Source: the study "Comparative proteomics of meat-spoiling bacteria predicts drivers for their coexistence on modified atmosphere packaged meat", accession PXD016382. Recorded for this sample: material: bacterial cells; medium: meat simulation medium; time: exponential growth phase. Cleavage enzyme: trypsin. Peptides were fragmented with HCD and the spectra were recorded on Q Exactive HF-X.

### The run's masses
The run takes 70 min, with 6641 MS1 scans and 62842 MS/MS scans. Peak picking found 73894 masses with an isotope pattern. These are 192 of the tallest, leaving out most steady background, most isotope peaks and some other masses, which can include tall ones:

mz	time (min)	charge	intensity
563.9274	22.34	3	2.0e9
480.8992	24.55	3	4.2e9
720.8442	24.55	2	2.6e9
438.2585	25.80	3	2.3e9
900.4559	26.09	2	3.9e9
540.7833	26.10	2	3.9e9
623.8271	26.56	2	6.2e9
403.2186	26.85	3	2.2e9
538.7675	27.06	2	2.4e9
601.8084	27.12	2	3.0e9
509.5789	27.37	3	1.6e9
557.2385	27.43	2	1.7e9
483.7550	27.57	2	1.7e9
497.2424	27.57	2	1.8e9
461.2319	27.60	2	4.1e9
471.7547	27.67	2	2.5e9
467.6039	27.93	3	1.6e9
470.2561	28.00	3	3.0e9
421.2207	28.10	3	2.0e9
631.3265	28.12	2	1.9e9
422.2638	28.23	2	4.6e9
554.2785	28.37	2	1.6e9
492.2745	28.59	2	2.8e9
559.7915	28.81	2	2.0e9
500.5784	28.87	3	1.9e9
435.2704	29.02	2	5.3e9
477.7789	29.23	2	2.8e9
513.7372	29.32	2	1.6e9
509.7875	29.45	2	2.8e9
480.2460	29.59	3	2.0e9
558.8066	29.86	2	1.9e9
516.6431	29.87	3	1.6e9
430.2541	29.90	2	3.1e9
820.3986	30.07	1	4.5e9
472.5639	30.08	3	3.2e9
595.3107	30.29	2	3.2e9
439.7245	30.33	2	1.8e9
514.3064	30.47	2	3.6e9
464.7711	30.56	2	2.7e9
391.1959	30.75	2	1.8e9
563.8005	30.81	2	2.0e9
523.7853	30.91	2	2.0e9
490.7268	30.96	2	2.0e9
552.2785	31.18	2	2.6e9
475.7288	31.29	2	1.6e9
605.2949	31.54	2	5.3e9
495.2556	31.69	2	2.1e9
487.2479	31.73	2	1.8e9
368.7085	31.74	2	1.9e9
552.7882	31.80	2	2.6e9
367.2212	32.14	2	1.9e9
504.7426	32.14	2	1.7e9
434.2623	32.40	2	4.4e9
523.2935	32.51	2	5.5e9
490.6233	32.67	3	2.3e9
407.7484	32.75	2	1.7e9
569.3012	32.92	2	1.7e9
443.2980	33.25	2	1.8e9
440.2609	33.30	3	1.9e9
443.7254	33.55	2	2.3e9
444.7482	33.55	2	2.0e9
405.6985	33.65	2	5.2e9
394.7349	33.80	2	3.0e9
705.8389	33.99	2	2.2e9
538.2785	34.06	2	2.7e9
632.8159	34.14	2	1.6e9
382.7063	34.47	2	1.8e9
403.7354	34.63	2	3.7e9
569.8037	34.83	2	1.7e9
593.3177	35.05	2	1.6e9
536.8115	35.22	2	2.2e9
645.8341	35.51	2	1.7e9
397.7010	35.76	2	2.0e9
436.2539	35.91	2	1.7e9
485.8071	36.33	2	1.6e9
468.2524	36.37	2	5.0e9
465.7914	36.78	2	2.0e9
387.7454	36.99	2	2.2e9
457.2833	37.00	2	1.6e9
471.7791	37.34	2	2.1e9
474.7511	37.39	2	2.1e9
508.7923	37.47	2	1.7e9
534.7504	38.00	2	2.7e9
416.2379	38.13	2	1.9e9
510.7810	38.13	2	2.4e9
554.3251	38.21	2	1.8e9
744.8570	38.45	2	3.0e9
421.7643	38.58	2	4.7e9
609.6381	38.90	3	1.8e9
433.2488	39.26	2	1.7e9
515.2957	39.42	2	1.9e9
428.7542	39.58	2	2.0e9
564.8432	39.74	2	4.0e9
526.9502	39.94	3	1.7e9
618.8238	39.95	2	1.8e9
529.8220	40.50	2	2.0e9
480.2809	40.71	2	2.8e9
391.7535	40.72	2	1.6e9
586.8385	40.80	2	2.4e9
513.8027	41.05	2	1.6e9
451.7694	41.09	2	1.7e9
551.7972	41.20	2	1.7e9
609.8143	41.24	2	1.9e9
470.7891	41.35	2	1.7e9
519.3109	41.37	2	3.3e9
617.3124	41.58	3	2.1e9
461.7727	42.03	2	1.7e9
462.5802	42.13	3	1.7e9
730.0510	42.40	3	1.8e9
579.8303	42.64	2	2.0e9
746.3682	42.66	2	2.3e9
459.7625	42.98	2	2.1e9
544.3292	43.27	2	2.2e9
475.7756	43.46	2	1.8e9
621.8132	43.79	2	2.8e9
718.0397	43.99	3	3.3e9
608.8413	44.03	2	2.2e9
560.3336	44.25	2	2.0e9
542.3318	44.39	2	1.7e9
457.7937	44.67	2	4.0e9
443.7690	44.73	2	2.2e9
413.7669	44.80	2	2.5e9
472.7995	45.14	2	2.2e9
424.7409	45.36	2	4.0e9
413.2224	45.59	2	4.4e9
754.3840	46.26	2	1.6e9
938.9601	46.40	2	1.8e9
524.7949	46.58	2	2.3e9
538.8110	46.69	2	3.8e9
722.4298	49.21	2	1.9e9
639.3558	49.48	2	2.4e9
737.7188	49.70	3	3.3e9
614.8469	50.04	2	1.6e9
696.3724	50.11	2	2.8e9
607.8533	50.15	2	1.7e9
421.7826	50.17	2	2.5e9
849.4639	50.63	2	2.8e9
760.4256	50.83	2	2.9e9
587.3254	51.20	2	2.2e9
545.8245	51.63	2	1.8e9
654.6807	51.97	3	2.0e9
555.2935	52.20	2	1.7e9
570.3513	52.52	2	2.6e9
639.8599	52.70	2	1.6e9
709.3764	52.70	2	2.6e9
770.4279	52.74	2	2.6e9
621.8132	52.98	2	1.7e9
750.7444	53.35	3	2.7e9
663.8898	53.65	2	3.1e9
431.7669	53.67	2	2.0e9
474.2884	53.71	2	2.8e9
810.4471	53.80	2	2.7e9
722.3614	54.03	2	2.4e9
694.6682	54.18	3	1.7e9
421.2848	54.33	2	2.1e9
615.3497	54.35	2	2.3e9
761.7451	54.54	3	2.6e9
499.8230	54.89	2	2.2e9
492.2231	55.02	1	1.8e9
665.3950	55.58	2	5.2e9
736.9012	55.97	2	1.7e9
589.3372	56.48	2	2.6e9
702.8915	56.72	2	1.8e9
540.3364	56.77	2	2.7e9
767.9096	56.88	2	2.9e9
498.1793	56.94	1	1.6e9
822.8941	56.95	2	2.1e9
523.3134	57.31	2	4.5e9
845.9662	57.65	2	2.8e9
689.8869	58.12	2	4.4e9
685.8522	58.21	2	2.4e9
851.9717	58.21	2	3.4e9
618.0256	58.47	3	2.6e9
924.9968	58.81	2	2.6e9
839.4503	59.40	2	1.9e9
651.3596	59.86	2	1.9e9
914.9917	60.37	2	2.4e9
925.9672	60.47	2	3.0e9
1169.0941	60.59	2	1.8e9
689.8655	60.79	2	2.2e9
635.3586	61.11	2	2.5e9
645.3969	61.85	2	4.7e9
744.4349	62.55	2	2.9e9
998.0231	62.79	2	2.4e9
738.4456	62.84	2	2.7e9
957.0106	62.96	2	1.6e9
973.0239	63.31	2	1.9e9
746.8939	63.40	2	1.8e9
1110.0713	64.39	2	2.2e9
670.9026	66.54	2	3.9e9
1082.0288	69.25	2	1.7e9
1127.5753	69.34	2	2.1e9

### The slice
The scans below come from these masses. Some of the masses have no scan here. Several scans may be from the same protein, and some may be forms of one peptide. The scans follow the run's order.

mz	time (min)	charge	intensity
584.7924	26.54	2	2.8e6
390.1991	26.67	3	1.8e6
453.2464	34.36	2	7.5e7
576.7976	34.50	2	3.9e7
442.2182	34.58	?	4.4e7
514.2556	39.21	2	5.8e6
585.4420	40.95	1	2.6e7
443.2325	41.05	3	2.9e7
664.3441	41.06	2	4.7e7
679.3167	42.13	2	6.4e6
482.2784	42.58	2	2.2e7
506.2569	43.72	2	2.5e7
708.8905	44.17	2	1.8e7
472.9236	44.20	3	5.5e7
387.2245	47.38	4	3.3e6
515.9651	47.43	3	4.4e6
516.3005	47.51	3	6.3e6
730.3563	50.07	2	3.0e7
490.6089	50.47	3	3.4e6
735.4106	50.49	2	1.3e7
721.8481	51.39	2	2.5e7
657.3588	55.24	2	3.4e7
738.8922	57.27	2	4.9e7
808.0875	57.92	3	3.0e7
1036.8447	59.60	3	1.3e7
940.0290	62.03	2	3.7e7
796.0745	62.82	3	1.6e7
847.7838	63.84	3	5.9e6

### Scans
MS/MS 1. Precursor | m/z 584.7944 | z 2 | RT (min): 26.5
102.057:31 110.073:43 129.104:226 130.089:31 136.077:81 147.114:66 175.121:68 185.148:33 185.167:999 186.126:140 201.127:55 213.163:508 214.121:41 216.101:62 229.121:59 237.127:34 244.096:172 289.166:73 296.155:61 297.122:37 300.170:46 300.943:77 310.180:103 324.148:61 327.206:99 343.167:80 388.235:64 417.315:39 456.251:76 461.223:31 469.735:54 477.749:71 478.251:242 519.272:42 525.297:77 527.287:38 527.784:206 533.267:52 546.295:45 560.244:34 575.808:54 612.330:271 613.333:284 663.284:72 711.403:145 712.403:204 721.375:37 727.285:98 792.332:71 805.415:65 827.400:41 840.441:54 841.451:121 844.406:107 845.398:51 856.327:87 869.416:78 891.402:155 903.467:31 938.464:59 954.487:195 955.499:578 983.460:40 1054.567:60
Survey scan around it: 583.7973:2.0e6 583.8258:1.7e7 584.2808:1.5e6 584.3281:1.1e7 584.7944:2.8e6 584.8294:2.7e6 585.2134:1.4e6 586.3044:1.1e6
Peak identities: {"147.11": "y1 +K", "310.18": "y2 +Y", "869.42": "y7", "983.46": "y8 +N", "186.13": "b2 +GK", "300.17": "b3 +N", "129.10": "y1-H2O", "130.09": "y1-NH3", "805.42": "y7-CH4SO", "136.08": "imm. Y"}
Sequences that fit: {"GKNPM(+15.99)SLDYK": 0.90}
From: Pyruvate:ferredoxin (Flavodoxin) oxidoreductase (nifJ, A0AAW9JV02)
Probably mixed in: IVNEVSHVNR, 2+, precursor 583.83. Ions: y1 175.12, b2 213.16, y2 289.17, b3 327.21, y3 388.24, b4 456.25, y4 525.30, y5 612.33, y7 840.44, y8 954.49

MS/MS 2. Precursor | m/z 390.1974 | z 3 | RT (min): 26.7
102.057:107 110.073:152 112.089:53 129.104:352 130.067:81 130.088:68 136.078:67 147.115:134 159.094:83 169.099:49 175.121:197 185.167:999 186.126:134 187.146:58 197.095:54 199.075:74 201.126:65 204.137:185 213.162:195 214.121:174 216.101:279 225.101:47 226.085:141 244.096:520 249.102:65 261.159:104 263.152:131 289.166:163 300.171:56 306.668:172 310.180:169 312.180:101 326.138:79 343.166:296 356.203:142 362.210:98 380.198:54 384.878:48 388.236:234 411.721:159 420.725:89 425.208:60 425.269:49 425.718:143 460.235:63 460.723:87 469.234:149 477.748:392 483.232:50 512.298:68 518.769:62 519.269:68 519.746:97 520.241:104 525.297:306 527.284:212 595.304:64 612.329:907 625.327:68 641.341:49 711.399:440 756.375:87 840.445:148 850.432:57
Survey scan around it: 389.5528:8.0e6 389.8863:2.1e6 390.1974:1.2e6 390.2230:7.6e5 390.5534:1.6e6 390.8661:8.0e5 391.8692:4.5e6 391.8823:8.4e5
The same neutral mass as scan 1, at another charge and at about the same time. Recurring here: that scan's b2, b3, y1 and y2.
Peak identities: {"147.12": "y1 +K", "310.18": "y2 +Y", "425.21": "y3 +D", "625.33": "y5 +SL", "186.13": "b2 +GK", "300.17": "b3 +N", "129.10": "y1-H2O", "130.09": "y1-NH3", "483.23": "y8-H2O^2+", "169.10": "b2-NH3", "380.20": "b4-NH3", "136.08": "imm. Y"}
Sequences that fit: {"GKNPM(+15.99)SLDYK": 0.90}
From: Pyruvate:ferredoxin (Flavodoxin) oxidoreductase (nifJ, A0AAW9JV02)
Probably mixed in: IVNEVSHVNR, 3+, precursor 389.55. Ions: y1 175.12, b2 213.16, y2 289.17, y3 388.24, y4 525.30, y5 612.33, y6 711.40, y7 840.45

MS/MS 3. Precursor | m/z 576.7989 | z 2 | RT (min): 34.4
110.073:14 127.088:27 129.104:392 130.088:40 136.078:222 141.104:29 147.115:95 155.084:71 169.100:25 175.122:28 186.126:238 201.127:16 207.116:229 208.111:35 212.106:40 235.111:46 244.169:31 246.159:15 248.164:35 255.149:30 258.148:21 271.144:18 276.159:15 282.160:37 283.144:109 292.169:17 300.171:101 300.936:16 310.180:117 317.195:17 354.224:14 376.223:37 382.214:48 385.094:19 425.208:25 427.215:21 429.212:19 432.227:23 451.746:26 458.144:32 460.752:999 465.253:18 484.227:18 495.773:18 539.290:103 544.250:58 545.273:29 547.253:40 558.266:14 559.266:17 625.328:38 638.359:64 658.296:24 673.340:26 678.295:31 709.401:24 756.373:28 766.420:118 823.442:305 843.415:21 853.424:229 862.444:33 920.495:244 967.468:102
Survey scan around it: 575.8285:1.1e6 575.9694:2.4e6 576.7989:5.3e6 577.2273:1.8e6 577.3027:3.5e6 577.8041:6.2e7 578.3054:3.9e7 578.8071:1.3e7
Against scan 2, the neutral mass is about 15.99 Da lighter. Shared peaks include that scan's b2, b3, y1, y2, y3 and y5.
Peak identities: {"147.12": "y1 +K", "310.18": "y2 +Y", "425.21": "y3 +D", "625.33": "y5 +SL", "756.37": "y6 +M", "853.42": "y7 +P", "427.22": "y7^2+", "967.47": "y8 +N", "186.13": "b2 +GK", "300.17": "b3 +N", "843.42": "b8", "129.10": "y1-H2O", "130.09": "y1-NH3", "292.17": "y2-H2O", "169.10": "b2-NH3", "282.16": "b3-H2O", "283.14": "b3-NH3", "544.25": "int PMSLD", "136.08": "imm. Y"}
Sequences that fit: {"GKNPMSLDYK": 0.99}
From: Pyruvate:ferredoxin (Flavodoxin) oxidoreductase (nifJ, A0AAW9JV02)

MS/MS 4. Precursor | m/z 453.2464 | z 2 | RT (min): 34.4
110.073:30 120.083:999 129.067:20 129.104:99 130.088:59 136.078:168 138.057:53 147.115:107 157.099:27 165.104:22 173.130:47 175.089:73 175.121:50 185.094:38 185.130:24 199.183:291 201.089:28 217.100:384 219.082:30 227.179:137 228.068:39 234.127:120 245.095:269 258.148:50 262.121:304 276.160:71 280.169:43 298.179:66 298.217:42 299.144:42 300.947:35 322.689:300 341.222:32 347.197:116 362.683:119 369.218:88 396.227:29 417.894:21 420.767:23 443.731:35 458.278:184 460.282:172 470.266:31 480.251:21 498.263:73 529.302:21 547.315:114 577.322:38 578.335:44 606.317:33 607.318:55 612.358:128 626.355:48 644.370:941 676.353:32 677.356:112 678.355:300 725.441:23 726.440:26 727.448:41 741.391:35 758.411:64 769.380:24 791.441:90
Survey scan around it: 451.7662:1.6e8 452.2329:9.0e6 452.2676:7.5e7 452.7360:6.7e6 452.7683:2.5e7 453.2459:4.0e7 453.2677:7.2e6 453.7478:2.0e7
Peak identities: {"147.12": "y1 +K", "276.16": "y2 +E", "347.20": "y3 +A", "460.28": "y4 +L", "547.32": "y5 +S", "644.37": "y6 +P", "322.69": "y6^2+", "758.41": "y7 +N", "262.12": "b2 +FN", "129.10": "y1-H2O", "130.09": "y1-NH3", "258.15": "y2-H2O", "529.30": "y5-H2O", "626.36": "y6-H2O", "741.39": "y7-NH3", "245.10": "b2-NH3", "234.13": "a2", "157.10": "int PS-CO", "185.09": "int PS", "185.13": "int LA", "201.09": "int AE", "280.17": "int PSL-H2O", "298.18": "int PSL", "369.22": "int PSLA", "498.26": "int PSLAE", "120.08": "imm. F"}
Sequences that fit: {"FNPSLAEK": 0.99}
From: Pyruvate:ferredoxin (Flavodoxin) oxidoreductase (nifJ, A0AAW9JV02)

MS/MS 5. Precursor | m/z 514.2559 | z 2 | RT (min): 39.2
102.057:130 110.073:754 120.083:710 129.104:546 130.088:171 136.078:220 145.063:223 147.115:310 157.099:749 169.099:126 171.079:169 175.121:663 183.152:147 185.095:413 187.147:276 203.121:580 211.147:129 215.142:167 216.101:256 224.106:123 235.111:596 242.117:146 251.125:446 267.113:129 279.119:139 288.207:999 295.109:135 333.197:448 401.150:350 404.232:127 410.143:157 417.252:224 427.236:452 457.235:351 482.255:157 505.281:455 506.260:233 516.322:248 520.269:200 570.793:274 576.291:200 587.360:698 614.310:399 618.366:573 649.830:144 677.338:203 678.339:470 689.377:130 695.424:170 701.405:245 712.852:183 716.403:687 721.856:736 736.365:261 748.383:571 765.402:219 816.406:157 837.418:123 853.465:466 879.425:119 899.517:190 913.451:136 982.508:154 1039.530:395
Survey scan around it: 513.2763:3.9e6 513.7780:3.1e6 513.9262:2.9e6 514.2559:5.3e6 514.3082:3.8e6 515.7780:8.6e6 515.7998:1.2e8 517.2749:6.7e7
Peak identities: {"175.12": "y1 +R", "404.23": "y3 +QT", "505.28": "y4 +T", "618.37": "y5 +L", "765.40": "y6 +M(+15.99)", "410.14": "b3 +DFM(+15.99)", "701.41": "y6-CH4SO", "748.38": "y6-NH3", "235.11": "a2", "482.26": "precursor-CH4SO^2+", "120.08": "imm. F"}
Sequences that fit: {"DFM(+15.99)LTQTR": 0.99}
From: Pyruvate:ferredoxin (Flavodoxin) oxidoreductase (nifJ, A0AAW9JV02)

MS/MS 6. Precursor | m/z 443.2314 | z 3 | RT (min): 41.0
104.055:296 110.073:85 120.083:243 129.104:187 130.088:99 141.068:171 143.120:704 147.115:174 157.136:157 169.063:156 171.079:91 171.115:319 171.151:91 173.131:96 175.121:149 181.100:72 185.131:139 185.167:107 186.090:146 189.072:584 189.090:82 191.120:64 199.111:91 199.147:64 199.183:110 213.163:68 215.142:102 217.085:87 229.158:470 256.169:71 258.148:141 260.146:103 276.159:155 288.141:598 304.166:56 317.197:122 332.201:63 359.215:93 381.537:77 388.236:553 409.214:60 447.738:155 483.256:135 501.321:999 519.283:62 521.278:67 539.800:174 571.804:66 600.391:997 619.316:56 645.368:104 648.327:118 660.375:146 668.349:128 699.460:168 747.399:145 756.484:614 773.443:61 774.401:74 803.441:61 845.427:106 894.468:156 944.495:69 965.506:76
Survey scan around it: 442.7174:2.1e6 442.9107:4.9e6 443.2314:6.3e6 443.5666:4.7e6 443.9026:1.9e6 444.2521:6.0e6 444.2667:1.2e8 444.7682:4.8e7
Peak identities: {"147.12": "y1 +K", "409.21": "y3 +FD", "845.43": "y7", "944.50": "y8 +V", "571.80": "y10^2+ +PT", "381.54": "y10^3+", "186.09": "b2 +AN", "129.10": "y1-H2O", "130.09": "y1-NH3", "169.06": "b2-NH3", "110.07": "imm. H", "120.08": "imm. F"}
Sequences that fit: {"ANPTVADHLFDK": 0.90}
From: Pyruvate:ferredoxin (Flavodoxin) oxidoreductase (nifJ, A0AAW9JV02)

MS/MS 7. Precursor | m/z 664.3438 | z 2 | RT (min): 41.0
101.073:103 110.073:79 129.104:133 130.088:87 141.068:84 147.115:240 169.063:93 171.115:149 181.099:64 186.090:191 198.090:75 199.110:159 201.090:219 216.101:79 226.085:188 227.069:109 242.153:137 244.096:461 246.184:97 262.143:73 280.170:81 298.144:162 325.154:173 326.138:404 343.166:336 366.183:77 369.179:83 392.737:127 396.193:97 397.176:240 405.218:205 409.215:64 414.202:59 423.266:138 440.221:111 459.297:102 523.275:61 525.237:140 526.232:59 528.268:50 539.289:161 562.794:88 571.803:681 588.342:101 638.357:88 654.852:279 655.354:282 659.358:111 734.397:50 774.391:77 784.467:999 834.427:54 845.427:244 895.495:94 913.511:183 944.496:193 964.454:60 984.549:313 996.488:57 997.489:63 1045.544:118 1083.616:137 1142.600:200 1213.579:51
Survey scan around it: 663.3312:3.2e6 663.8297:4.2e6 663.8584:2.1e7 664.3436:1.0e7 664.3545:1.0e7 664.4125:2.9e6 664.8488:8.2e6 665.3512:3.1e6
Same neutral mass as scan 6, in a different charge state and at about the same time. Recurring here: that scan's b2, y1, y3, y7, y8 and y10^2+.
Peak identities: {"147.12": "y1 +K", "262.14": "y2 +D", "409.22": "y3 +F", "659.36": "y5 +HL", "774.39": "y6 +D", "845.43": "y7 +A", "944.50": "y8 +V", "1045.54": "y9 +T", "523.28": "y9^2+", "1142.60": "y10 +P", "571.80": "y10^2+", "186.09": "b2 +AN", "129.10": "y1-H2O", "130.09": "y1-NH3", "562.79": "y10-H2O^2+", "169.06": "b2-NH3", "366.18": "b4-H2O", "110.07": "imm. H"}
Sequences that fit: {"ANPTVADHLFDK": 0.99}
From: Pyruvate:ferredoxin (Flavodoxin) oxidoreductase (nifJ, A0AAW9JV02)
Probably mixed in: QDVAEPVENVVK, 2+, precursor 663.86. Ions: b2 244.10, y2 246.18, b3 343.17, b4 414.20, y4 459.30, y5 588.34, y7 784.47, y8 913.51, y9 984.55, y10 1083.62

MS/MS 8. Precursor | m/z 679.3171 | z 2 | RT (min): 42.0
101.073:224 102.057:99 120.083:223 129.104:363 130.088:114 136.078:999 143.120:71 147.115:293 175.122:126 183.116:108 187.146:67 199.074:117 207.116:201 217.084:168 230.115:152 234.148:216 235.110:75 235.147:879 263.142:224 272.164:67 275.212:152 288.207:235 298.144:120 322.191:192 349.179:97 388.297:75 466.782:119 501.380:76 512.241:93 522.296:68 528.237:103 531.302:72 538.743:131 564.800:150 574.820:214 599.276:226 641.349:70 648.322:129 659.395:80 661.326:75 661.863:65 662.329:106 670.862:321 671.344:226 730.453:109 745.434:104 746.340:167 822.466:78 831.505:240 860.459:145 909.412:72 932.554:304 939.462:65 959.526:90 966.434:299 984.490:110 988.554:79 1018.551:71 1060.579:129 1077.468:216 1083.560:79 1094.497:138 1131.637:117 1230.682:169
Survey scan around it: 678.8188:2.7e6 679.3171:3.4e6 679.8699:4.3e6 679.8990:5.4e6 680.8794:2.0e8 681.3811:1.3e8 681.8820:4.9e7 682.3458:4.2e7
Peak identities: {"147.12": "y1 +K", "234.15": "y2 +S", "349.18": "y3 +D", "512.24": "y4 +Y", "599.28": "y5 +S", "746.34": "y6 +F", "909.41": "y7 +Y", "966.43": "y8 +G", "1094.50": "y9 +Q", "263.14": "b2 +YV", "129.10": "y1-H2O", "130.09": "y1-NH3", "1077.47": "y9-NH3", "538.74": "y9-H2O^2+", "235.15": "a2", "207.12": "int FS-CO", "235.11": "int FS", "101.07": "imm. Q", "120.08": "imm. F", "136.08": "imm. Y"}
Sequences that fit: {"YVQGYFSYDSK picked at isotope +1": 0.99}
From: Pyruvate:ferredoxin (Flavodoxin) oxidoreductase (nifJ, A0AAW9JV02)

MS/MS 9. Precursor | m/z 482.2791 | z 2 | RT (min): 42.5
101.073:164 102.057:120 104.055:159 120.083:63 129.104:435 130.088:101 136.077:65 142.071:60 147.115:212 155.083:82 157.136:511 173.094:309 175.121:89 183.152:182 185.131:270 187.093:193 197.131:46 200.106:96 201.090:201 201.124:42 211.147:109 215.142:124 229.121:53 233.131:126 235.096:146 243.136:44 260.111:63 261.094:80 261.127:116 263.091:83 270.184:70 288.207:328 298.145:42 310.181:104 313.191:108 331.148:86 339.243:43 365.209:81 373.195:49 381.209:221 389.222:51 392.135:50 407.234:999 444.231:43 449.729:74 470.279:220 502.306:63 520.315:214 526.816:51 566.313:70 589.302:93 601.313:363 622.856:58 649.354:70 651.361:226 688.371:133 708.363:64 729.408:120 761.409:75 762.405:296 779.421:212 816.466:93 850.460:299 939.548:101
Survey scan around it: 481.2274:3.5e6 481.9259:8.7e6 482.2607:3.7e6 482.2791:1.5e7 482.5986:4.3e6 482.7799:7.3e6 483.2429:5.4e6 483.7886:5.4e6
Peak identities: {"147.12": "y1 +K", "310.18": "y2 +Y", "407.23": "y3 +P", "520.32": "y4 +L", "651.36": "y5 +M", "779.42": "y6 +Q", "850.46": "y7 +A", "185.13": "b2 +LA", "313.19": "b3 +Q", "444.23": "b4 +M", "129.10": "y1-H2O", "130.09": "y1-NH3", "389.22": "y3-H2O", "502.31": "y4-H2O", "157.14": "a2", "331.15": "int AQM", "373.20": "int QML", "101.07": "imm. Q", "104.06": "imm. M", "136.08": "imm. Y"}
Sequences that fit: {"LAQMLPYK": 0.99}
From: Pyruvate:ferredoxin (Flavodoxin) oxidoreductase (nifJ, A0AAW9JV02)
Probably mixed in: MMELPIKPQNSR, 3+, precursor 481.93. Ions: y1 175.12, b2 263.09, b3 392.14, y5 601.31, y6 729.41, y8 939.55

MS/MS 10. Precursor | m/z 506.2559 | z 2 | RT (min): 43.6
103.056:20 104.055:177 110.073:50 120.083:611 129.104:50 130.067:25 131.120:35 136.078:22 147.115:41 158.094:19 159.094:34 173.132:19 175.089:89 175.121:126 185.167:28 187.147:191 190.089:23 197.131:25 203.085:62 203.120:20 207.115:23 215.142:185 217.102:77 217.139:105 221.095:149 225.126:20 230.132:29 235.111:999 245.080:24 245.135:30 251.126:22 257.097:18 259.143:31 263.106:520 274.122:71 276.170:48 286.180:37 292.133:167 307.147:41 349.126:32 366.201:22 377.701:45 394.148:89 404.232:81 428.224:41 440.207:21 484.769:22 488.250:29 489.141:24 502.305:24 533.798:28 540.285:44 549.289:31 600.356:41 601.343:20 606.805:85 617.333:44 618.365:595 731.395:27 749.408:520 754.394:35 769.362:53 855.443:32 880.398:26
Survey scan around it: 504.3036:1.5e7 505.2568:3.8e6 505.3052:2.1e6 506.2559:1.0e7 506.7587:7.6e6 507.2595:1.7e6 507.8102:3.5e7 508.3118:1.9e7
Relative to scan 5, this peptide measures about 16.00 Da lighter. Shared peaks include scan 5's y1, y3 and y5. Shifted by that mass: that scan's b3 to 394.15, y6 to 749.41.
Peak identities: {"175.12": "y1 +R", "276.17": "y2 +T", "404.23": "y3 +Q", "618.37": "y5 +LT", "749.41": "y6 +M", "263.11": "b2 +DF", "394.15": "b3 +M", "158.09": "y1-NH3", "259.14": "y2-NH3", "488.25": "y4-NH3", "600.36": "y5-H2O", "601.34": "y5-NH3", "731.40": "y6-H2O", "366.20": "y6-H2O^2+", "235.11": "a2", "187.15": "int LT-CO", "197.13": "int LT-H2O", "215.14": "int LT", "217.14": "int ML-CO", "245.14": "int ML", "104.06": "imm. M", "120.08": "imm. F"}
Sequences that fit: {"DFMLTQTR": 0.98}
From: Pyruvate:ferredoxin (Flavodoxin) oxidoreductase (nifJ, A0AAW9JV02)

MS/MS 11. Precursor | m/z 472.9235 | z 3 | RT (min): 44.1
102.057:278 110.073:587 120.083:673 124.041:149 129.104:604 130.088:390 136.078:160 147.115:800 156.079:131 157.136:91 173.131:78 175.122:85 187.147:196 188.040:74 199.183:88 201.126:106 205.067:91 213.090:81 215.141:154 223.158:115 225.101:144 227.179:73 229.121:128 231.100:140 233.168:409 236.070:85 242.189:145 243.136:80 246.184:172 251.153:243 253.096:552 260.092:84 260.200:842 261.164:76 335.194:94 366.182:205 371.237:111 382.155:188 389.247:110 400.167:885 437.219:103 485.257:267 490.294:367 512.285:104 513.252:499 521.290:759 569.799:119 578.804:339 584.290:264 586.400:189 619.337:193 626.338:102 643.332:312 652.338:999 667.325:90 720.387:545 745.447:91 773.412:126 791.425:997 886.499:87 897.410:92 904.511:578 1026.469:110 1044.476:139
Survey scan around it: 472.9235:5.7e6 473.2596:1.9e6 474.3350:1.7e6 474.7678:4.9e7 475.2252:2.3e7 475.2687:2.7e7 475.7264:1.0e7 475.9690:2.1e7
Peak identities: {"147.12": "y1 +K", "260.20": "y2 +L", "389.25": "y3 +E", "490.29": "y4 +T", "619.34": "y5 +E", "720.39": "y6 +T", "791.43": "y7 +A", "904.51": "y8 +L", "521.29": "y9^2+ +H", "578.80": "y10^2+ +D", "652.34": "y11^2+ +F", "261.16": "b2 +IF", "513.25": "b4 +DH", "626.34": "b5 +L", "129.10": "y1-H2O", "130.09": "y1-NH3", "242.19": "y2-H2O", "371.24": "y3-H2O", "773.41": "y7-H2O", "886.50": "y8-H2O", "512.29": "y9-H2O^2+", "569.80": "y10-H2O^2+", "643.33": "y11-H2O^2+", "233.17": "a2", "485.26": "a4", "213.09": "int TE-H2O", "215.14": "int EL-CO", "223.16": "int HL-CO", "225.10": "int DH-CO", "231.10": "int TE", "243.14": "int EL", "251.15": "int HL", "253.10": "int DH", "366.18": "int DHL", "400.17": "int FDH", "437.22": "int DHLA", "102.06": "imm. E", "110.07": "imm. H", "120.08": "imm. F"}
Sequences that fit: {"IFDHLATETELK": 0.99}
From: Pyruvate:ferredoxin (Flavodoxin) oxidoreductase (nifJ, A0AAW9JV02)

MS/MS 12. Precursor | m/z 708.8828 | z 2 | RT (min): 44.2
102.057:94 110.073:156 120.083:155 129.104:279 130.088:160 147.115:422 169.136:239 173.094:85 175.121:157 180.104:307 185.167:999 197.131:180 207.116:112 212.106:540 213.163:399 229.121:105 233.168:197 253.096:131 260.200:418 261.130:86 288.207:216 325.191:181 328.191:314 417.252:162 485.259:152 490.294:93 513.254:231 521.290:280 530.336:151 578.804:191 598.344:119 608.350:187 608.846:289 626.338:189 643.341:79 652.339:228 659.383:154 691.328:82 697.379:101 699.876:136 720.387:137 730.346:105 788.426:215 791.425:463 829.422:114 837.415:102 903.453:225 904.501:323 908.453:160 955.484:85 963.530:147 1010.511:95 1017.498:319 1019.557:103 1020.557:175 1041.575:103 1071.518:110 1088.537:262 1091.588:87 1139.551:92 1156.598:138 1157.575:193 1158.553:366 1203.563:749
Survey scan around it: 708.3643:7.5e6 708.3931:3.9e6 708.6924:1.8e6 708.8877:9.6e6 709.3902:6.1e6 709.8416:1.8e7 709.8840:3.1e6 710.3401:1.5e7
Same neutral mass as scan 11, in a different charge state and at about the same time. Shared peaks include scan 11's y1, y2, y4, y6, y7, y9^2+, y10^2+ and y11^2+.
Peak identities: {"147.12": "y1 +K", "260.20": "y2 +L", "490.29": "y4 +TE", "720.39": "y6 +TE", "791.43": "y7 +A", "1041.58": "y9 +HL", "521.29": "y9^2+", "1156.60": "y10 +D", "578.80": "y10^2+", "652.34": "y11^2+ +F", "513.25": "b4", "626.34": "b5 +L", "697.38": "b6 +A", "129.10": "y1-H2O", "130.09": "y1-NH3", "1010.51": "b9-H2O", "1139.55": "b10-H2O", "233.17": "a2", "485.26": "a4", "598.34": "a5", "699.88": "precursor-H2O^2+", "102.06": "imm. E", "110.07": "imm. H", "120.08": "imm. F"}
Sequences that fit: {"IFDHLATETELK": 0.99}
From: Pyruvate:ferredoxin (Flavodoxin) oxidoreductase (nifJ, A0AAW9JV02)

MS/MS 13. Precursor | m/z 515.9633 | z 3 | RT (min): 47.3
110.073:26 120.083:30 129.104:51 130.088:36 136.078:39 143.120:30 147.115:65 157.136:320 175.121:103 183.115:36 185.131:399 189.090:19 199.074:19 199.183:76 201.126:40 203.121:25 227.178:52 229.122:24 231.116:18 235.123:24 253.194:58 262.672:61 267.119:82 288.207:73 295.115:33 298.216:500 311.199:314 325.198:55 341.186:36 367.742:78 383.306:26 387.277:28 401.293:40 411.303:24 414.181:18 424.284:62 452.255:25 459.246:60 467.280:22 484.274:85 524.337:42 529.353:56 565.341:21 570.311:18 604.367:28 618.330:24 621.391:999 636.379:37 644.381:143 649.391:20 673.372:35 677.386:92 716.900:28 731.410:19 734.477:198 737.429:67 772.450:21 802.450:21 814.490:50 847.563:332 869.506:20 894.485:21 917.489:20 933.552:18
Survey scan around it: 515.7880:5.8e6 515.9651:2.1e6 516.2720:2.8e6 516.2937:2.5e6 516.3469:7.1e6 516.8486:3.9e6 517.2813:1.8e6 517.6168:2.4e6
Peak identities: {"147.12": "y1 +K", "673.37": "y5", "772.45": "y6 +V", "869.51": "y7 +P", "716.90": "y11^2+", "677.39": "b5", "570.31": "b9^2+", "129.10": "y1-H2O", "130.09": "y1-NH3", "649.39": "a5", "110.07": "imm. H", "120.08": "imm. F", "136.08": "imm. Y"}
Sequences that fit: {"LYRPFPVEHFLK": 0.90}
From: Pyruvate:ferredoxin (Flavodoxin) oxidoreductase (nifJ, A0AAW9JV02)
Probably mixed in: ESGLDQLIR, 2+, precursor 515.79. Ions: y1 175.12, y2 288.21, y3 401.29, y4 529.35, y5 644.38, y7 814.49

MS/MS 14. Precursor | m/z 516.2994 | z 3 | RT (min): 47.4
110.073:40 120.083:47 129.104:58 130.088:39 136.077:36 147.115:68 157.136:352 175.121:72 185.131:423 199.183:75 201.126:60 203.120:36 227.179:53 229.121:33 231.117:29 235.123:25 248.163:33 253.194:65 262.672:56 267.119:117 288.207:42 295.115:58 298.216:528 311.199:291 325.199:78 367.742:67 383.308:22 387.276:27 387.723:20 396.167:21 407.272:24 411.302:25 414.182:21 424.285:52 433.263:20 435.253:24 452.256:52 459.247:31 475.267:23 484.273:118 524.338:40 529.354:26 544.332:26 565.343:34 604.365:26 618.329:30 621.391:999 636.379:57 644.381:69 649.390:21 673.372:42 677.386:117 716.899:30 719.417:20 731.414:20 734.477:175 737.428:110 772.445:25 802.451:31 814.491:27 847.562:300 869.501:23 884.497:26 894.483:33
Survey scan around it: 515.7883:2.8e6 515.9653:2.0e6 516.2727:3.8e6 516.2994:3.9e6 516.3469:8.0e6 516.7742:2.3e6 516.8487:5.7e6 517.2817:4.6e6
Peak identities: {"147.12": "y1 +K", "407.27": "y3 +FL", "544.33": "y4 +H", "673.37": "y5 +E", "772.45": "y6 +V", "869.50": "y7 +P", "435.25": "y7^2+", "716.90": "y11^2+", "433.26": "b3 +LYR", "677.39": "b5 +PF", "387.72": "b6^2+ +P", "129.10": "y1-H2O", "130.09": "y1-NH3", "649.39": "a5", "110.07": "imm. H", "120.08": "imm. F", "136.08": "imm. Y"}
Sequences that fit: {"LYRPFPVEHFLK picked at isotope +1": 0.90}
From: Pyruvate:ferredoxin (Flavodoxin) oxidoreductase (nifJ, A0AAW9JV02)

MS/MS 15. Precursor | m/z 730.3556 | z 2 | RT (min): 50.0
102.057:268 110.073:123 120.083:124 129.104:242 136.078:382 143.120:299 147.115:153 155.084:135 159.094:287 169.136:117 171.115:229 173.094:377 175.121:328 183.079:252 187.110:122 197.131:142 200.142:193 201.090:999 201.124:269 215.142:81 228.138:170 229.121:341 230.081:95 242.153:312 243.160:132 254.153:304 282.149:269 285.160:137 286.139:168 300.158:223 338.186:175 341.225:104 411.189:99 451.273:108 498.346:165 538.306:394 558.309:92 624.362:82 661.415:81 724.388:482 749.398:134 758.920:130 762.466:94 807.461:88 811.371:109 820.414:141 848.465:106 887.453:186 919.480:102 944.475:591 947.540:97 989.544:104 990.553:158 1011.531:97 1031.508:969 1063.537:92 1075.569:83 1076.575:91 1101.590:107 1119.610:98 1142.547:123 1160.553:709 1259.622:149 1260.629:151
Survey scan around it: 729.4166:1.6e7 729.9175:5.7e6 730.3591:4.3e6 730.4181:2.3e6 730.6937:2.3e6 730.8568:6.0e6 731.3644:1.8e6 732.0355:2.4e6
Peak identities: {"175.12": "y1 +R", "338.19": "y2 +Y", "451.27": "y3 +L", "538.31": "y4 +S", "724.39": "y5 +W", "887.45": "y6 +Y", "944.48": "y7 +G", "1031.51": "y8 +S", "1160.55": "y9 +E", "1259.62": "y10 +V", "201.09": "b2 +EA", "300.16": "b3 +V", "1142.55": "y9-H2O", "183.08": "b2-H2O", "282.15": "b3-H2O", "411.19": "b4-H2O", "102.06": "a1", "173.09": "a2", "143.12": "int AV-CO", "171.12": "int AV", "201.12": "int SL", "229.12": "int VE", "136.08": "imm. Y", "159.09": "imm. W", "1260.63": "y10 M+1"}
Sequences that fit: {"EAVESGYWSLYR": 0.99}
From: Pyruvate:ferredoxin (Flavodoxin) oxidoreductase (nifJ, A0AAW9JV02)

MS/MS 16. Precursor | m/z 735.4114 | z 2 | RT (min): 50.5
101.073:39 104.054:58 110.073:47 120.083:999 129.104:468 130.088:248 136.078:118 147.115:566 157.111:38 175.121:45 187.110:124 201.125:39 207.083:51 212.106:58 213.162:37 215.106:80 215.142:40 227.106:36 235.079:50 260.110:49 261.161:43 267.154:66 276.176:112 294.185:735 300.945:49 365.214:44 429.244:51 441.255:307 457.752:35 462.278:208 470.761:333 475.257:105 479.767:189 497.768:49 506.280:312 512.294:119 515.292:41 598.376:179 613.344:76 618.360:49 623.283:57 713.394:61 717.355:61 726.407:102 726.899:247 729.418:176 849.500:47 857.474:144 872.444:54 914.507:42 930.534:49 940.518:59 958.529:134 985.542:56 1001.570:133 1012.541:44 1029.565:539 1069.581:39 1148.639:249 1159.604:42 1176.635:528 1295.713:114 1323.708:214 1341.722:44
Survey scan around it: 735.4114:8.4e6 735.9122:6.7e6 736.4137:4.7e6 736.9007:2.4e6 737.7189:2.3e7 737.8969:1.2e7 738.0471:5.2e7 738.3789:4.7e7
Peak identities: {"147.12": "y1 +K", "294.19": "y2 +F", "441.26": "y3 +F", "512.29": "y4 +A", "613.34": "y5 +T", "872.44": "y7 +MQ", "598.38": "b5", "729.42": "b6 +M", "365.21": "b6^2+", "857.47": "b7 +Q", "429.24": "b7^2+", "958.53": "b8 +T", "479.77": "b8^2+", "1029.57": "b9 +A", "515.29": "b9^2+", "1176.64": "b10 +F", "1323.71": "b11 +F", "129.10": "y1-H2O", "130.09": "y1-NH3", "276.18": "y2-H2O", "940.52": "b8-H2O", "470.76": "b8-H2O^2+", "1012.54": "b9-NH3", "506.28": "b9-H2O^2+", "1159.60": "b10-NH3", "930.53": "a8", "1001.57": "a9", "1148.64": "a10", "1295.71": "a11", "726.41": "precursor-H2O^2+", "726.90": "precursor-NH3^2+", "215.14": "int TI", "260.11": "int MQ", "101.07": "imm. Q", "104.05": "imm. M", "120.08": "imm. F"}
Sequences that fit: {"RINTIMQTAFFK": 0.99}
From: Pyruvate:ferredoxin (Flavodoxin) oxidoreductase (nifJ, A0AAW9JV02)

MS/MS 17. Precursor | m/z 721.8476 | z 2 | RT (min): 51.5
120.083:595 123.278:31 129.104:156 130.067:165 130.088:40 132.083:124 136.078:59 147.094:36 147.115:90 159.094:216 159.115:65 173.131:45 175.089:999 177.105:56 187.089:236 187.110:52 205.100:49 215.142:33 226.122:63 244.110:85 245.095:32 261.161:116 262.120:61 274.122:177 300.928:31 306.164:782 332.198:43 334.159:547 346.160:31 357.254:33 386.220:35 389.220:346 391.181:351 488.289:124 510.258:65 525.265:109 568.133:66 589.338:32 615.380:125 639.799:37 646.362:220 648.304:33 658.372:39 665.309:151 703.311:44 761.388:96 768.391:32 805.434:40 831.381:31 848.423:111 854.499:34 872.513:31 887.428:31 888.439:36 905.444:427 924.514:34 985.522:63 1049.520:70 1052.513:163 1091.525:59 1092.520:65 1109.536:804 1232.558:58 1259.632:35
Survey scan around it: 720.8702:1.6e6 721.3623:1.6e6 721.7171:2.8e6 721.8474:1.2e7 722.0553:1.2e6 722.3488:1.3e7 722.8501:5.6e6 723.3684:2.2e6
Peak identities: {"147.12": "y1 +K", "261.16": "y2 +N", "332.20": "y3 +A", "389.22": "y4 +G", "488.29": "y5 +V", "589.34": "y6 +T", "646.36": "y7 +G", "761.39": "y8 +D", "848.42": "y9 +S", "905.44": "y10 +G", "1052.51": "y11 +F", "1109.54": "y12 +G", "334.16": "b2 +FW", "391.18": "b3 +G", "129.10": "y1-H2O", "130.09": "y1-NH3", "887.43": "y10-H2O", "1091.53": "y12-H2O", "1092.52": "y12-NH3", "639.80": "y13-NH3^2+", "306.16": "a2", "177.11": "int GF-CO", "205.10": "int GF", "244.11": "int WG", "262.12": "int GFG", "120.08": "imm. F", "159.09": "imm. W"}
Sequences that fit: {"FWGFGSDGTVGANK": 0.99}
From: Pyruvate:ferredoxin (Flavodoxin) oxidoreductase (nifJ, A0AAW9JV02)

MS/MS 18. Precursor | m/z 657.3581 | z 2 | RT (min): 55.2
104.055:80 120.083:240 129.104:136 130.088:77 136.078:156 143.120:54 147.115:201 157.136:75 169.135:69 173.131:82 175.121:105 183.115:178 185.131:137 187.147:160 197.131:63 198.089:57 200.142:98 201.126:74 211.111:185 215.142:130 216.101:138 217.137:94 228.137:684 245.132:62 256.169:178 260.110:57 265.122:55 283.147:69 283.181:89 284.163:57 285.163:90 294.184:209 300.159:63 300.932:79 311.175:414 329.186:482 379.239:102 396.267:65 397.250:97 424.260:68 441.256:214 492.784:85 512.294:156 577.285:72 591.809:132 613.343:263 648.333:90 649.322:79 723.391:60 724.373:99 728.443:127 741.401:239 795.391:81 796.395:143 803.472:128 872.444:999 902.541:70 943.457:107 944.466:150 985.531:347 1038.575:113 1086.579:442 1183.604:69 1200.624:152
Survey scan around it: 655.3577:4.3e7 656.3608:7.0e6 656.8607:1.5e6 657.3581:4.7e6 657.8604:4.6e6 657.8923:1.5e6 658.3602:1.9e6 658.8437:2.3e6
Compared with scan 16, this peptide measures about 156.11 Da lighter. The peaks in common include scan 16's y1, y2, y3, y4, y5 and y7.
Peak identities: {"147.12": "y1 +K", "294.18": "y2 +F", "441.26": "y3 +F", "512.29": "y4 +A", "613.34": "y5 +T", "741.40": "y6 +Q", "872.44": "y7 +M", "985.53": "y8 +I", "1086.58": "y9 +T", "1200.62": "y10 +N", "228.14": "b2 +IN", "329.19": "b3 +T", "129.10": "y1-H2O", "130.09": "y1-NH3", "723.39": "y6-H2O", "724.37": "y6-NH3", "1183.60": "y10-NH3", "591.81": "y10-H2O^2+", "211.11": "b2-NH3", "311.18": "b3-H2O", "424.26": "b4-H2O", "200.14": "a2", "187.15": "int TI-CO", "197.13": "int TI-H2O", "198.09": "int NT-H2O", "215.14": "int TI", "216.10": "int NT", "260.11": "int MQ", "104.06": "imm. M", "120.08": "imm. F"}
Sequences that fit: {"INTIMQTAFFK": 0.99}
From: Pyruvate:ferredoxin (Flavodoxin) oxidoreductase (nifJ, A0AAW9JV02)

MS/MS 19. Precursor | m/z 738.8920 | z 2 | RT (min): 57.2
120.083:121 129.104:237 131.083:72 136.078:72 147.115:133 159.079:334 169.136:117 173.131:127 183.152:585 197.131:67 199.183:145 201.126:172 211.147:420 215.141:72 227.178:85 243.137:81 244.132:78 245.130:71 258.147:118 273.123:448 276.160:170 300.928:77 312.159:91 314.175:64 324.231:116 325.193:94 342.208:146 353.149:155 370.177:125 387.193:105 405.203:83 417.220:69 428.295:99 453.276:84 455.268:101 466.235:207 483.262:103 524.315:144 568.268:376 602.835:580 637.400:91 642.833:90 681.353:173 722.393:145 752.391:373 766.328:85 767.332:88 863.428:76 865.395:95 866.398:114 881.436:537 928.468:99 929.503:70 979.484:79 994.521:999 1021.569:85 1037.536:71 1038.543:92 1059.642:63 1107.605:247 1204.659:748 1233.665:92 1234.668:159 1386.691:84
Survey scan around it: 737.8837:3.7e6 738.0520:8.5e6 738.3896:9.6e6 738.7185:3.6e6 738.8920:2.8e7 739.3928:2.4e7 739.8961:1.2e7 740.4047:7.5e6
Peak identities: {"147.12": "y1 +K", "276.16": "y2 +E", "405.20": "y3 +E", "568.27": "y4 +Y", "681.35": "y5 +I", "752.39": "y6 +A", "881.44": "y7 +E", "994.52": "y8 +L", "1107.61": "y9 +I", "1204.66": "y10 +P", "602.84": "y10^2+", "159.08": "b2 +TG", "273.12": "b3 +N", "370.18": "b4 +P", "483.26": "b5 +I", "129.10": "y1-H2O", "258.15": "y2-H2O", "387.19": "y3-H2O", "863.43": "y7-H2O", "353.15": "b4-NH3", "466.24": "b5-NH3", "131.08": "a2", "245.13": "a3", "455.27": "a5", "183.15": "int PI-CO", "199.18": "int IL-CO", "211.15": "int PI", "215.14": "int LE-CO", "227.18": "int IL", "243.14": "int LE", "314.18": "int LEA", "324.23": "int PIL", "325.19": "int NPI", "453.28": "int PILE", "524.32": "int PILEA", "637.40": "int PILEAI", "136.08": "imm. Y"}
Sequences that fit: {"TGNPILEAIYEEK": 0.99}
From: Pyruvate:ferredoxin (Flavodoxin) oxidoreductase (nifJ, A0AAW9JV02)

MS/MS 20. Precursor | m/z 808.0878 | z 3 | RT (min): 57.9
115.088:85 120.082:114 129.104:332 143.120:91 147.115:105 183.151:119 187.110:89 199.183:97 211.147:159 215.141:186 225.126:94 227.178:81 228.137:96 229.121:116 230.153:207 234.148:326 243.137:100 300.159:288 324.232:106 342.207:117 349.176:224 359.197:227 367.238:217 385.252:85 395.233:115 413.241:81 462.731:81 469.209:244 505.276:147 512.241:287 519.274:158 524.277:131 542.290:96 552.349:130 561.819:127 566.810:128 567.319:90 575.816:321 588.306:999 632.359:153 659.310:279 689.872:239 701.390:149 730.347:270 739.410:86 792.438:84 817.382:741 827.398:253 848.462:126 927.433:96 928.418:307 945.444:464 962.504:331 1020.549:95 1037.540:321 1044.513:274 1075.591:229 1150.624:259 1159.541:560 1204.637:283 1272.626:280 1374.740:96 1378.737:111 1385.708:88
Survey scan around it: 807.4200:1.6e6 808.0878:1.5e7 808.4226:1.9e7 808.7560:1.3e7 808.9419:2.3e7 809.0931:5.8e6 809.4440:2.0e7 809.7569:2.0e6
Peak identities: {"147.12": "y1 +K", "234.15": "y2 +S", "349.18": "y3 +D", "512.24": "y4 +Y", "659.31": "y5 +F", "730.35": "y6 +A", "817.38": "y7 +S", "945.44": "y8 +Q", "1044.51": "y9 +V", "1159.54": "y10 +D", "1272.63": "y11 +L", "1385.71": "y12 +L", "230.15": "b2 +TK", "359.20": "b3 +E", "827.40": "b9", "462.73": "b10^2+ +P", "1037.54": "b11 +L", "519.27": "b11^2+", "1150.62": "b12 +L", "575.82": "b12^2+", "632.36": "b13^2+ +L", "1378.74": "b14 +D", "689.87": "b14^2+", "739.41": "b15^2+ +V", "129.10": "y1-H2O", "927.43": "y8-H2O", "928.42": "y8-NH3", "566.81": "b12-H2O^2+", "183.15": "int PL-CO", "199.18": "int LL-CO", "211.15": "int PL", "227.18": "int LL", "228.14": "int VQ", "229.12": "int LD", "324.23": "int PLL", "342.21": "int LLD", "469.21": "int PGAGGE", "552.35": "int PLLLD", "120.08": "imm. F"}
Sequences that fit: {"TKEPGAGGEPLLLDVQSAFYDSK": 0.99}
From: Pyruvate:ferredoxin (Flavodoxin) oxidoreductase (nifJ, A0AAW9JV02)
Probably mixed in: ELGIEINFIPTNEK, 2+, precursor 808.94. Ions: b2 243.14, b3 300.16, b5 542.29, y5 588.31, y6 701.39, y7 848.46, y8 962.50, y9 1075.59, y10 1204.64, y12 1374.74

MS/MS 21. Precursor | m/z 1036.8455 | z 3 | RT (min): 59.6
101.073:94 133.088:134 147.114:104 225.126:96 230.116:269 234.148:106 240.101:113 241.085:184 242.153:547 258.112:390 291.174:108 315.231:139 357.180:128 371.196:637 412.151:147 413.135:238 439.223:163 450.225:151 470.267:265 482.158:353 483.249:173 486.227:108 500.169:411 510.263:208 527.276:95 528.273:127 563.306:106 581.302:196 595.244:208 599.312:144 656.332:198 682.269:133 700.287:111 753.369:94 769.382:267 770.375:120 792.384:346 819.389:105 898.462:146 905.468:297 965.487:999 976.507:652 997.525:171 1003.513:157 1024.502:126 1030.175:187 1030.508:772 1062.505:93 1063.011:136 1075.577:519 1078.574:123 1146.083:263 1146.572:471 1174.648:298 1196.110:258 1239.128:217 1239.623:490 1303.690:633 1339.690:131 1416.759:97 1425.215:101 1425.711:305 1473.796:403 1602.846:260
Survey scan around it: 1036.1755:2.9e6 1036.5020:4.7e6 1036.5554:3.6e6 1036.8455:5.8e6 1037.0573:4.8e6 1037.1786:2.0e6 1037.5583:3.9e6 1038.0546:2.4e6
Peak identities: {"147.11": "y1 +K", "439.22": "y3 +YE", "510.26": "y4 +A", "581.30": "y5 +A", "965.49": "y9", "483.25": "y9^2+", "1078.57": "y10 +I", "792.38": "y15^2+", "1146.08": "y22^2+", "1239.13": "y24^2+ +SV", "1425.22": "y28^2+", "258.11": "b2 +QE", "240.10": "b2-H2O", "241.09": "b2-NH3", "412.15": "b4-H2O", "413.14": "b4-NH3", "500.17": "b5-NH3", "700.29": "b7-NH3", "753.37": "b15-H2O^2+", "819.39": "b16-NH3^2+", "1062.51": "b21-H2O^2+", "1063.01": "b21-NH3^2+", "101.07": "a1", "230.12": "a2", "1030.18": "precursor-H2O^3+", "1030.51": "precursor-NH3^3+", "527.28": "int PVGMAA", "1239.62": "y24^2+ M+1", "1425.71": "y28^2+ M+1"}
Sequences that fit: {"QEGDSLSVGTLIEHGMTSGEIPVGMAAYEK picked at isotope +2": 0.90}
From: Pyruvate:ferredoxin (Flavodoxin) oxidoreductase (nifJ, A0AAW9JV02)

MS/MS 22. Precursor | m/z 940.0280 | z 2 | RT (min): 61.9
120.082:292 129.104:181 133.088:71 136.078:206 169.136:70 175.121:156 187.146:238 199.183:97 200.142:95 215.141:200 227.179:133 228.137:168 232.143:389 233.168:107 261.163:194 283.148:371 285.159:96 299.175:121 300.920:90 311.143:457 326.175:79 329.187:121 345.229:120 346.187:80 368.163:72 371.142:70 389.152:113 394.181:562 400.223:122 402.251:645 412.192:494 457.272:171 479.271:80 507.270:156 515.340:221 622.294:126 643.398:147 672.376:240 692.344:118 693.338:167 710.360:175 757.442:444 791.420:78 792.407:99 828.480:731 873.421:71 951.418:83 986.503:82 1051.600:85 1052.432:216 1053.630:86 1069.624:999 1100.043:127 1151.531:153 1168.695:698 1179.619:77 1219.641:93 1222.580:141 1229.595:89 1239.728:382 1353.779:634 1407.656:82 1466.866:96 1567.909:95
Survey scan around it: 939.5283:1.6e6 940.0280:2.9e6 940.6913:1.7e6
Peak identities: {"175.12": "y1 +R", "232.14": "y2 +G", "345.23": "y3 +L", "402.25": "y4 +G", "515.34": "y5 +I", "643.40": "y6 +Q", "757.44": "y7 +N", "828.48": "y8 +A", "1069.62": "y10 +QL", "1168.70": "y11 +V", "1239.73": "y12 +A", "1353.78": "y13 +N", "1466.87": "y14 +I", "1567.91": "y15 +T", "311.14": "b2 +FY", "412.19": "b3 +T", "710.36": "b6 +INA", "394.18": "b3-H2O", "507.27": "b4-H2O", "622.29": "b5-NH3", "692.34": "b6-H2O", "693.34": "b6-NH3", "791.42": "b7-H2O", "792.41": "b7-NH3", "283.15": "a2", "187.15": "int TI-CO", "200.14": "int IN-CO", "215.14": "int TI", "228.14": "int IN", "285.16": "int NAV", "299.18": "int INA", "329.19": "int TIN", "400.22": "int TINA", "120.08": "imm. F", "136.08": "imm. Y"}
Sequences that fit: {"FYTINAVQLANQIGLGR picked at isotope +1": 0.99}
From: Pyruvate:ferredoxin (Flavodoxin) oxidoreductase (nifJ, A0AAW9JV02)

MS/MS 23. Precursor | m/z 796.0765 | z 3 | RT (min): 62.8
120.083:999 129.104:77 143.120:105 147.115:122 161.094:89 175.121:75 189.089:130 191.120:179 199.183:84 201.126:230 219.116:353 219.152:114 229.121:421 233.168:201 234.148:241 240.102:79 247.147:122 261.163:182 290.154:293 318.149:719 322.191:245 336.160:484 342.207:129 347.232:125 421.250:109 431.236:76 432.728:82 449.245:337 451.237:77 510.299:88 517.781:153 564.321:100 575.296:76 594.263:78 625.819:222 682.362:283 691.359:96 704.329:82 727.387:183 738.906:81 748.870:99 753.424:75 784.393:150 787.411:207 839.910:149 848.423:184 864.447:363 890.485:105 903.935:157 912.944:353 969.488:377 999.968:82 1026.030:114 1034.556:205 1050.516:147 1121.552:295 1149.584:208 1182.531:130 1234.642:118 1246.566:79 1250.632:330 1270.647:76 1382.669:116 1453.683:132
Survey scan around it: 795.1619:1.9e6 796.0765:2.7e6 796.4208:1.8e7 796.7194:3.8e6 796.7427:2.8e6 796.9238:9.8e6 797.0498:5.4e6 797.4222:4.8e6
Peak identities: {"147.12": "y1 +K", "234.15": "y2 +S", "347.23": "y3 +L", "510.30": "y4 +Y", "753.42": "y7 +TAA", "890.49": "y8 +H", "1050.52": "y9 +C(+57.02)", "1121.55": "y10 +A", "1234.64": "y11 +I", "691.36": "y12^2+ +F", "748.87": "y13^2+ +D", "784.39": "y14^2+ +A", "848.42": "y15^2+ +Q", "912.94": "y16^2+ +E", "969.49": "y17^2+ +I", "1026.03": "y18^2+ +L", "189.09": "b2 +ST", "336.16": "b3 +F", "449.25": "b4 +L", "129.10": "y1-H2O", "839.91": "y15-NH3^2+", "903.94": "y16-H2O^2+", "318.15": "b3-H2O", "431.24": "b4-H2O", "161.09": "a2", "421.25": "a4", "201.13": "int LS", "233.17": "int FL-CO", "261.16": "int FL", "120.08": "imm. F"}
Sequences that fit: {"STFLIEQADFIAC(+57.02)HTAAYLSK": 0.99}
From: Pyruvate:ferredoxin (Flavodoxin) oxidoreductase (nifJ, A0AAW9JV02)
Probably mixed in: DLLTDGIHYLEFR, 2+, precursor 796.42. Ions: y1 175.12, b2 229.12, y2 322.19, b3 342.21, y3 451.24, y4 564.32, y5 727.39, y6 864.45, y8 1034.56, y9 1149.58, y10 1250.63, b11 1270.65

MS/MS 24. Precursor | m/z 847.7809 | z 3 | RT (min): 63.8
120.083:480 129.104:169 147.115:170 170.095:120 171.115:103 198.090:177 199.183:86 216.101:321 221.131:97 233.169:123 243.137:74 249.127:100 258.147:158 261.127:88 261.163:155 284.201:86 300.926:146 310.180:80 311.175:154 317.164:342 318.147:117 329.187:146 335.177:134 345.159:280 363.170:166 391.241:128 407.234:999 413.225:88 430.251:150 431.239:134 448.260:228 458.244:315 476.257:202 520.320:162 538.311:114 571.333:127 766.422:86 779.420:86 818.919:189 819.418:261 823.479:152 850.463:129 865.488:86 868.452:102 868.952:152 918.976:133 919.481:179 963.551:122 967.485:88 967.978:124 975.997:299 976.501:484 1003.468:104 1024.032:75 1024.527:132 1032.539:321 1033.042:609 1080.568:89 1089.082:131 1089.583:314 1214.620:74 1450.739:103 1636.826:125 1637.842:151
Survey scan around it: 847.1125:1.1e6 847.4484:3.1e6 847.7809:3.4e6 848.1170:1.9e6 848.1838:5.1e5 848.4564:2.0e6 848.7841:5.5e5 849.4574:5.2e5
Peak identities: {"147.12": "y1 +K", "310.18": "y2 +Y", "407.23": "y3 +P", "520.32": "y4 +L", "779.42": "y6 +QM", "850.46": "y7 +A", "963.55": "y8 +L", "1450.74": "y12", "1636.83": "y13 +W", "818.92": "y13^2+", "868.45": "y14^2+ +V", "918.98": "y15^2+ +T", "976.00": "y16^2+ +N", "1032.54": "y17^2+ +L", "1089.08": "y18^2+ +L", "216.10": "b3 +GGT", "363.17": "b4 +F", "476.26": "b5 +L", "1089.58": "b10", "129.10": "y1-H2O", "967.49": "y16-NH3^2+", "1024.03": "y17-NH3^2+", "1080.57": "y18-NH3^2+", "198.09": "b3-H2O", "345.16": "b4-H2O", "458.24": "b5-H2O", "571.33": "b6-H2O", "335.18": "a4", "448.26": "a5", "221.13": "int TF-CO", "233.17": "int FL-CO", "249.13": "int TF", "258.15": "int EK", "261.13": "int PY", "261.16": "int FL", "311.18": "int LNT-H2O", "329.19": "int LNT", "120.08": "imm. F", "819.42": "y13^2+ M+1", "868.95": "y14^2+ M+1", "919.48": "y15^2+ M+1", "976.50": "y16^2+ M+1", "1024.53": "y17-NH3^2+ M+1", "1033.04": "y17^2+ M+1", "1637.84": "y13 M+1"}
Sequences that fit: {"GGTFLLNTVWDDEKLAQMLPYK picked at isotope +2": 0.98}
From: Pyruvate:ferredoxin (Flavodoxin) oxidoreductase (nifJ, A0AAW9JV02)

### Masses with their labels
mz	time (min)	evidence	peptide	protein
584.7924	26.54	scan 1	GKNPM(+15.99)SLDYK	nifJ
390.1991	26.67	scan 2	GKNPM(+15.99)SLDYK	nifJ
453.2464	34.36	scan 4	FNPSLAEK	nifJ
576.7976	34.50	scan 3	GKNPMSLDYK	nifJ
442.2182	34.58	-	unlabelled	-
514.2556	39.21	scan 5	DFM(+15.99)LTQTR	nifJ
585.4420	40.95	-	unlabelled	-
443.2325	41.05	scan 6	ANPTVADHLFDK	nifJ
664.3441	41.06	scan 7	ANPTVADHLFDK	nifJ
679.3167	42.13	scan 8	YVQGYFSYDSK picked at isotope +1	nifJ
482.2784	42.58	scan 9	LAQMLPYK	nifJ
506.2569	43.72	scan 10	DFMLTQTR	nifJ
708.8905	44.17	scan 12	IFDHLATETELK	nifJ
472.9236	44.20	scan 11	IFDHLATETELK	nifJ
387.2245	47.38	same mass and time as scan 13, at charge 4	LYRPFPVEHFLK	nifJ
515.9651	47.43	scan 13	LYRPFPVEHFLK	nifJ
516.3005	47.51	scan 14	LYRPFPVEHFLK picked at isotope +1	nifJ
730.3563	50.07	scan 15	EAVESGYWSLYR	nifJ
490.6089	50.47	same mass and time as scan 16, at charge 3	RINTIMQTAFFK	nifJ
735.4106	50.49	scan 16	RINTIMQTAFFK	nifJ
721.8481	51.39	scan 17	FWGFGSDGTVGANK	nifJ
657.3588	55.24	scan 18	INTIMQTAFFK	nifJ
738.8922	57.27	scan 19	TGNPILEAIYEEK	nifJ
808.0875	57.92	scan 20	TKEPGAGGEPLLLDVQSAFYDSK	nifJ
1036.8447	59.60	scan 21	QEGDSLSVGTLIEHGMTSGEIPVGMAAYEK picked at isotope +2	nifJ
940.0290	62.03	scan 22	FYTINAVQLANQIGLGR picked at isotope +1	nifJ
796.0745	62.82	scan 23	STFLIEQADFIAC(+57.02)HTAAYLSK	nifJ
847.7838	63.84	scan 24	GGTFLLNTVWDDEKLAQMLPYK picked at isotope +2	nifJ

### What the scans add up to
- Scans 1, 2, 3, 4, 5, 6, 7, 8, 9, 10, 11, 12, 13, 14, 15, 16, 17, 18, 19, 20, 21, 22, 23 and 24: 18 peptides of Pyruvate:ferredoxin (Flavodoxin) oxidoreductase (nifJ, A0AAW9JV02). These scans cover residues 303-314, 329-351, 376-387, 421-434, 447-457, 476-496, 506-527, 539-567, 649-678, 941-953, 1093-1122, 1131-1138 and 1145-1156 of its 1185 residues.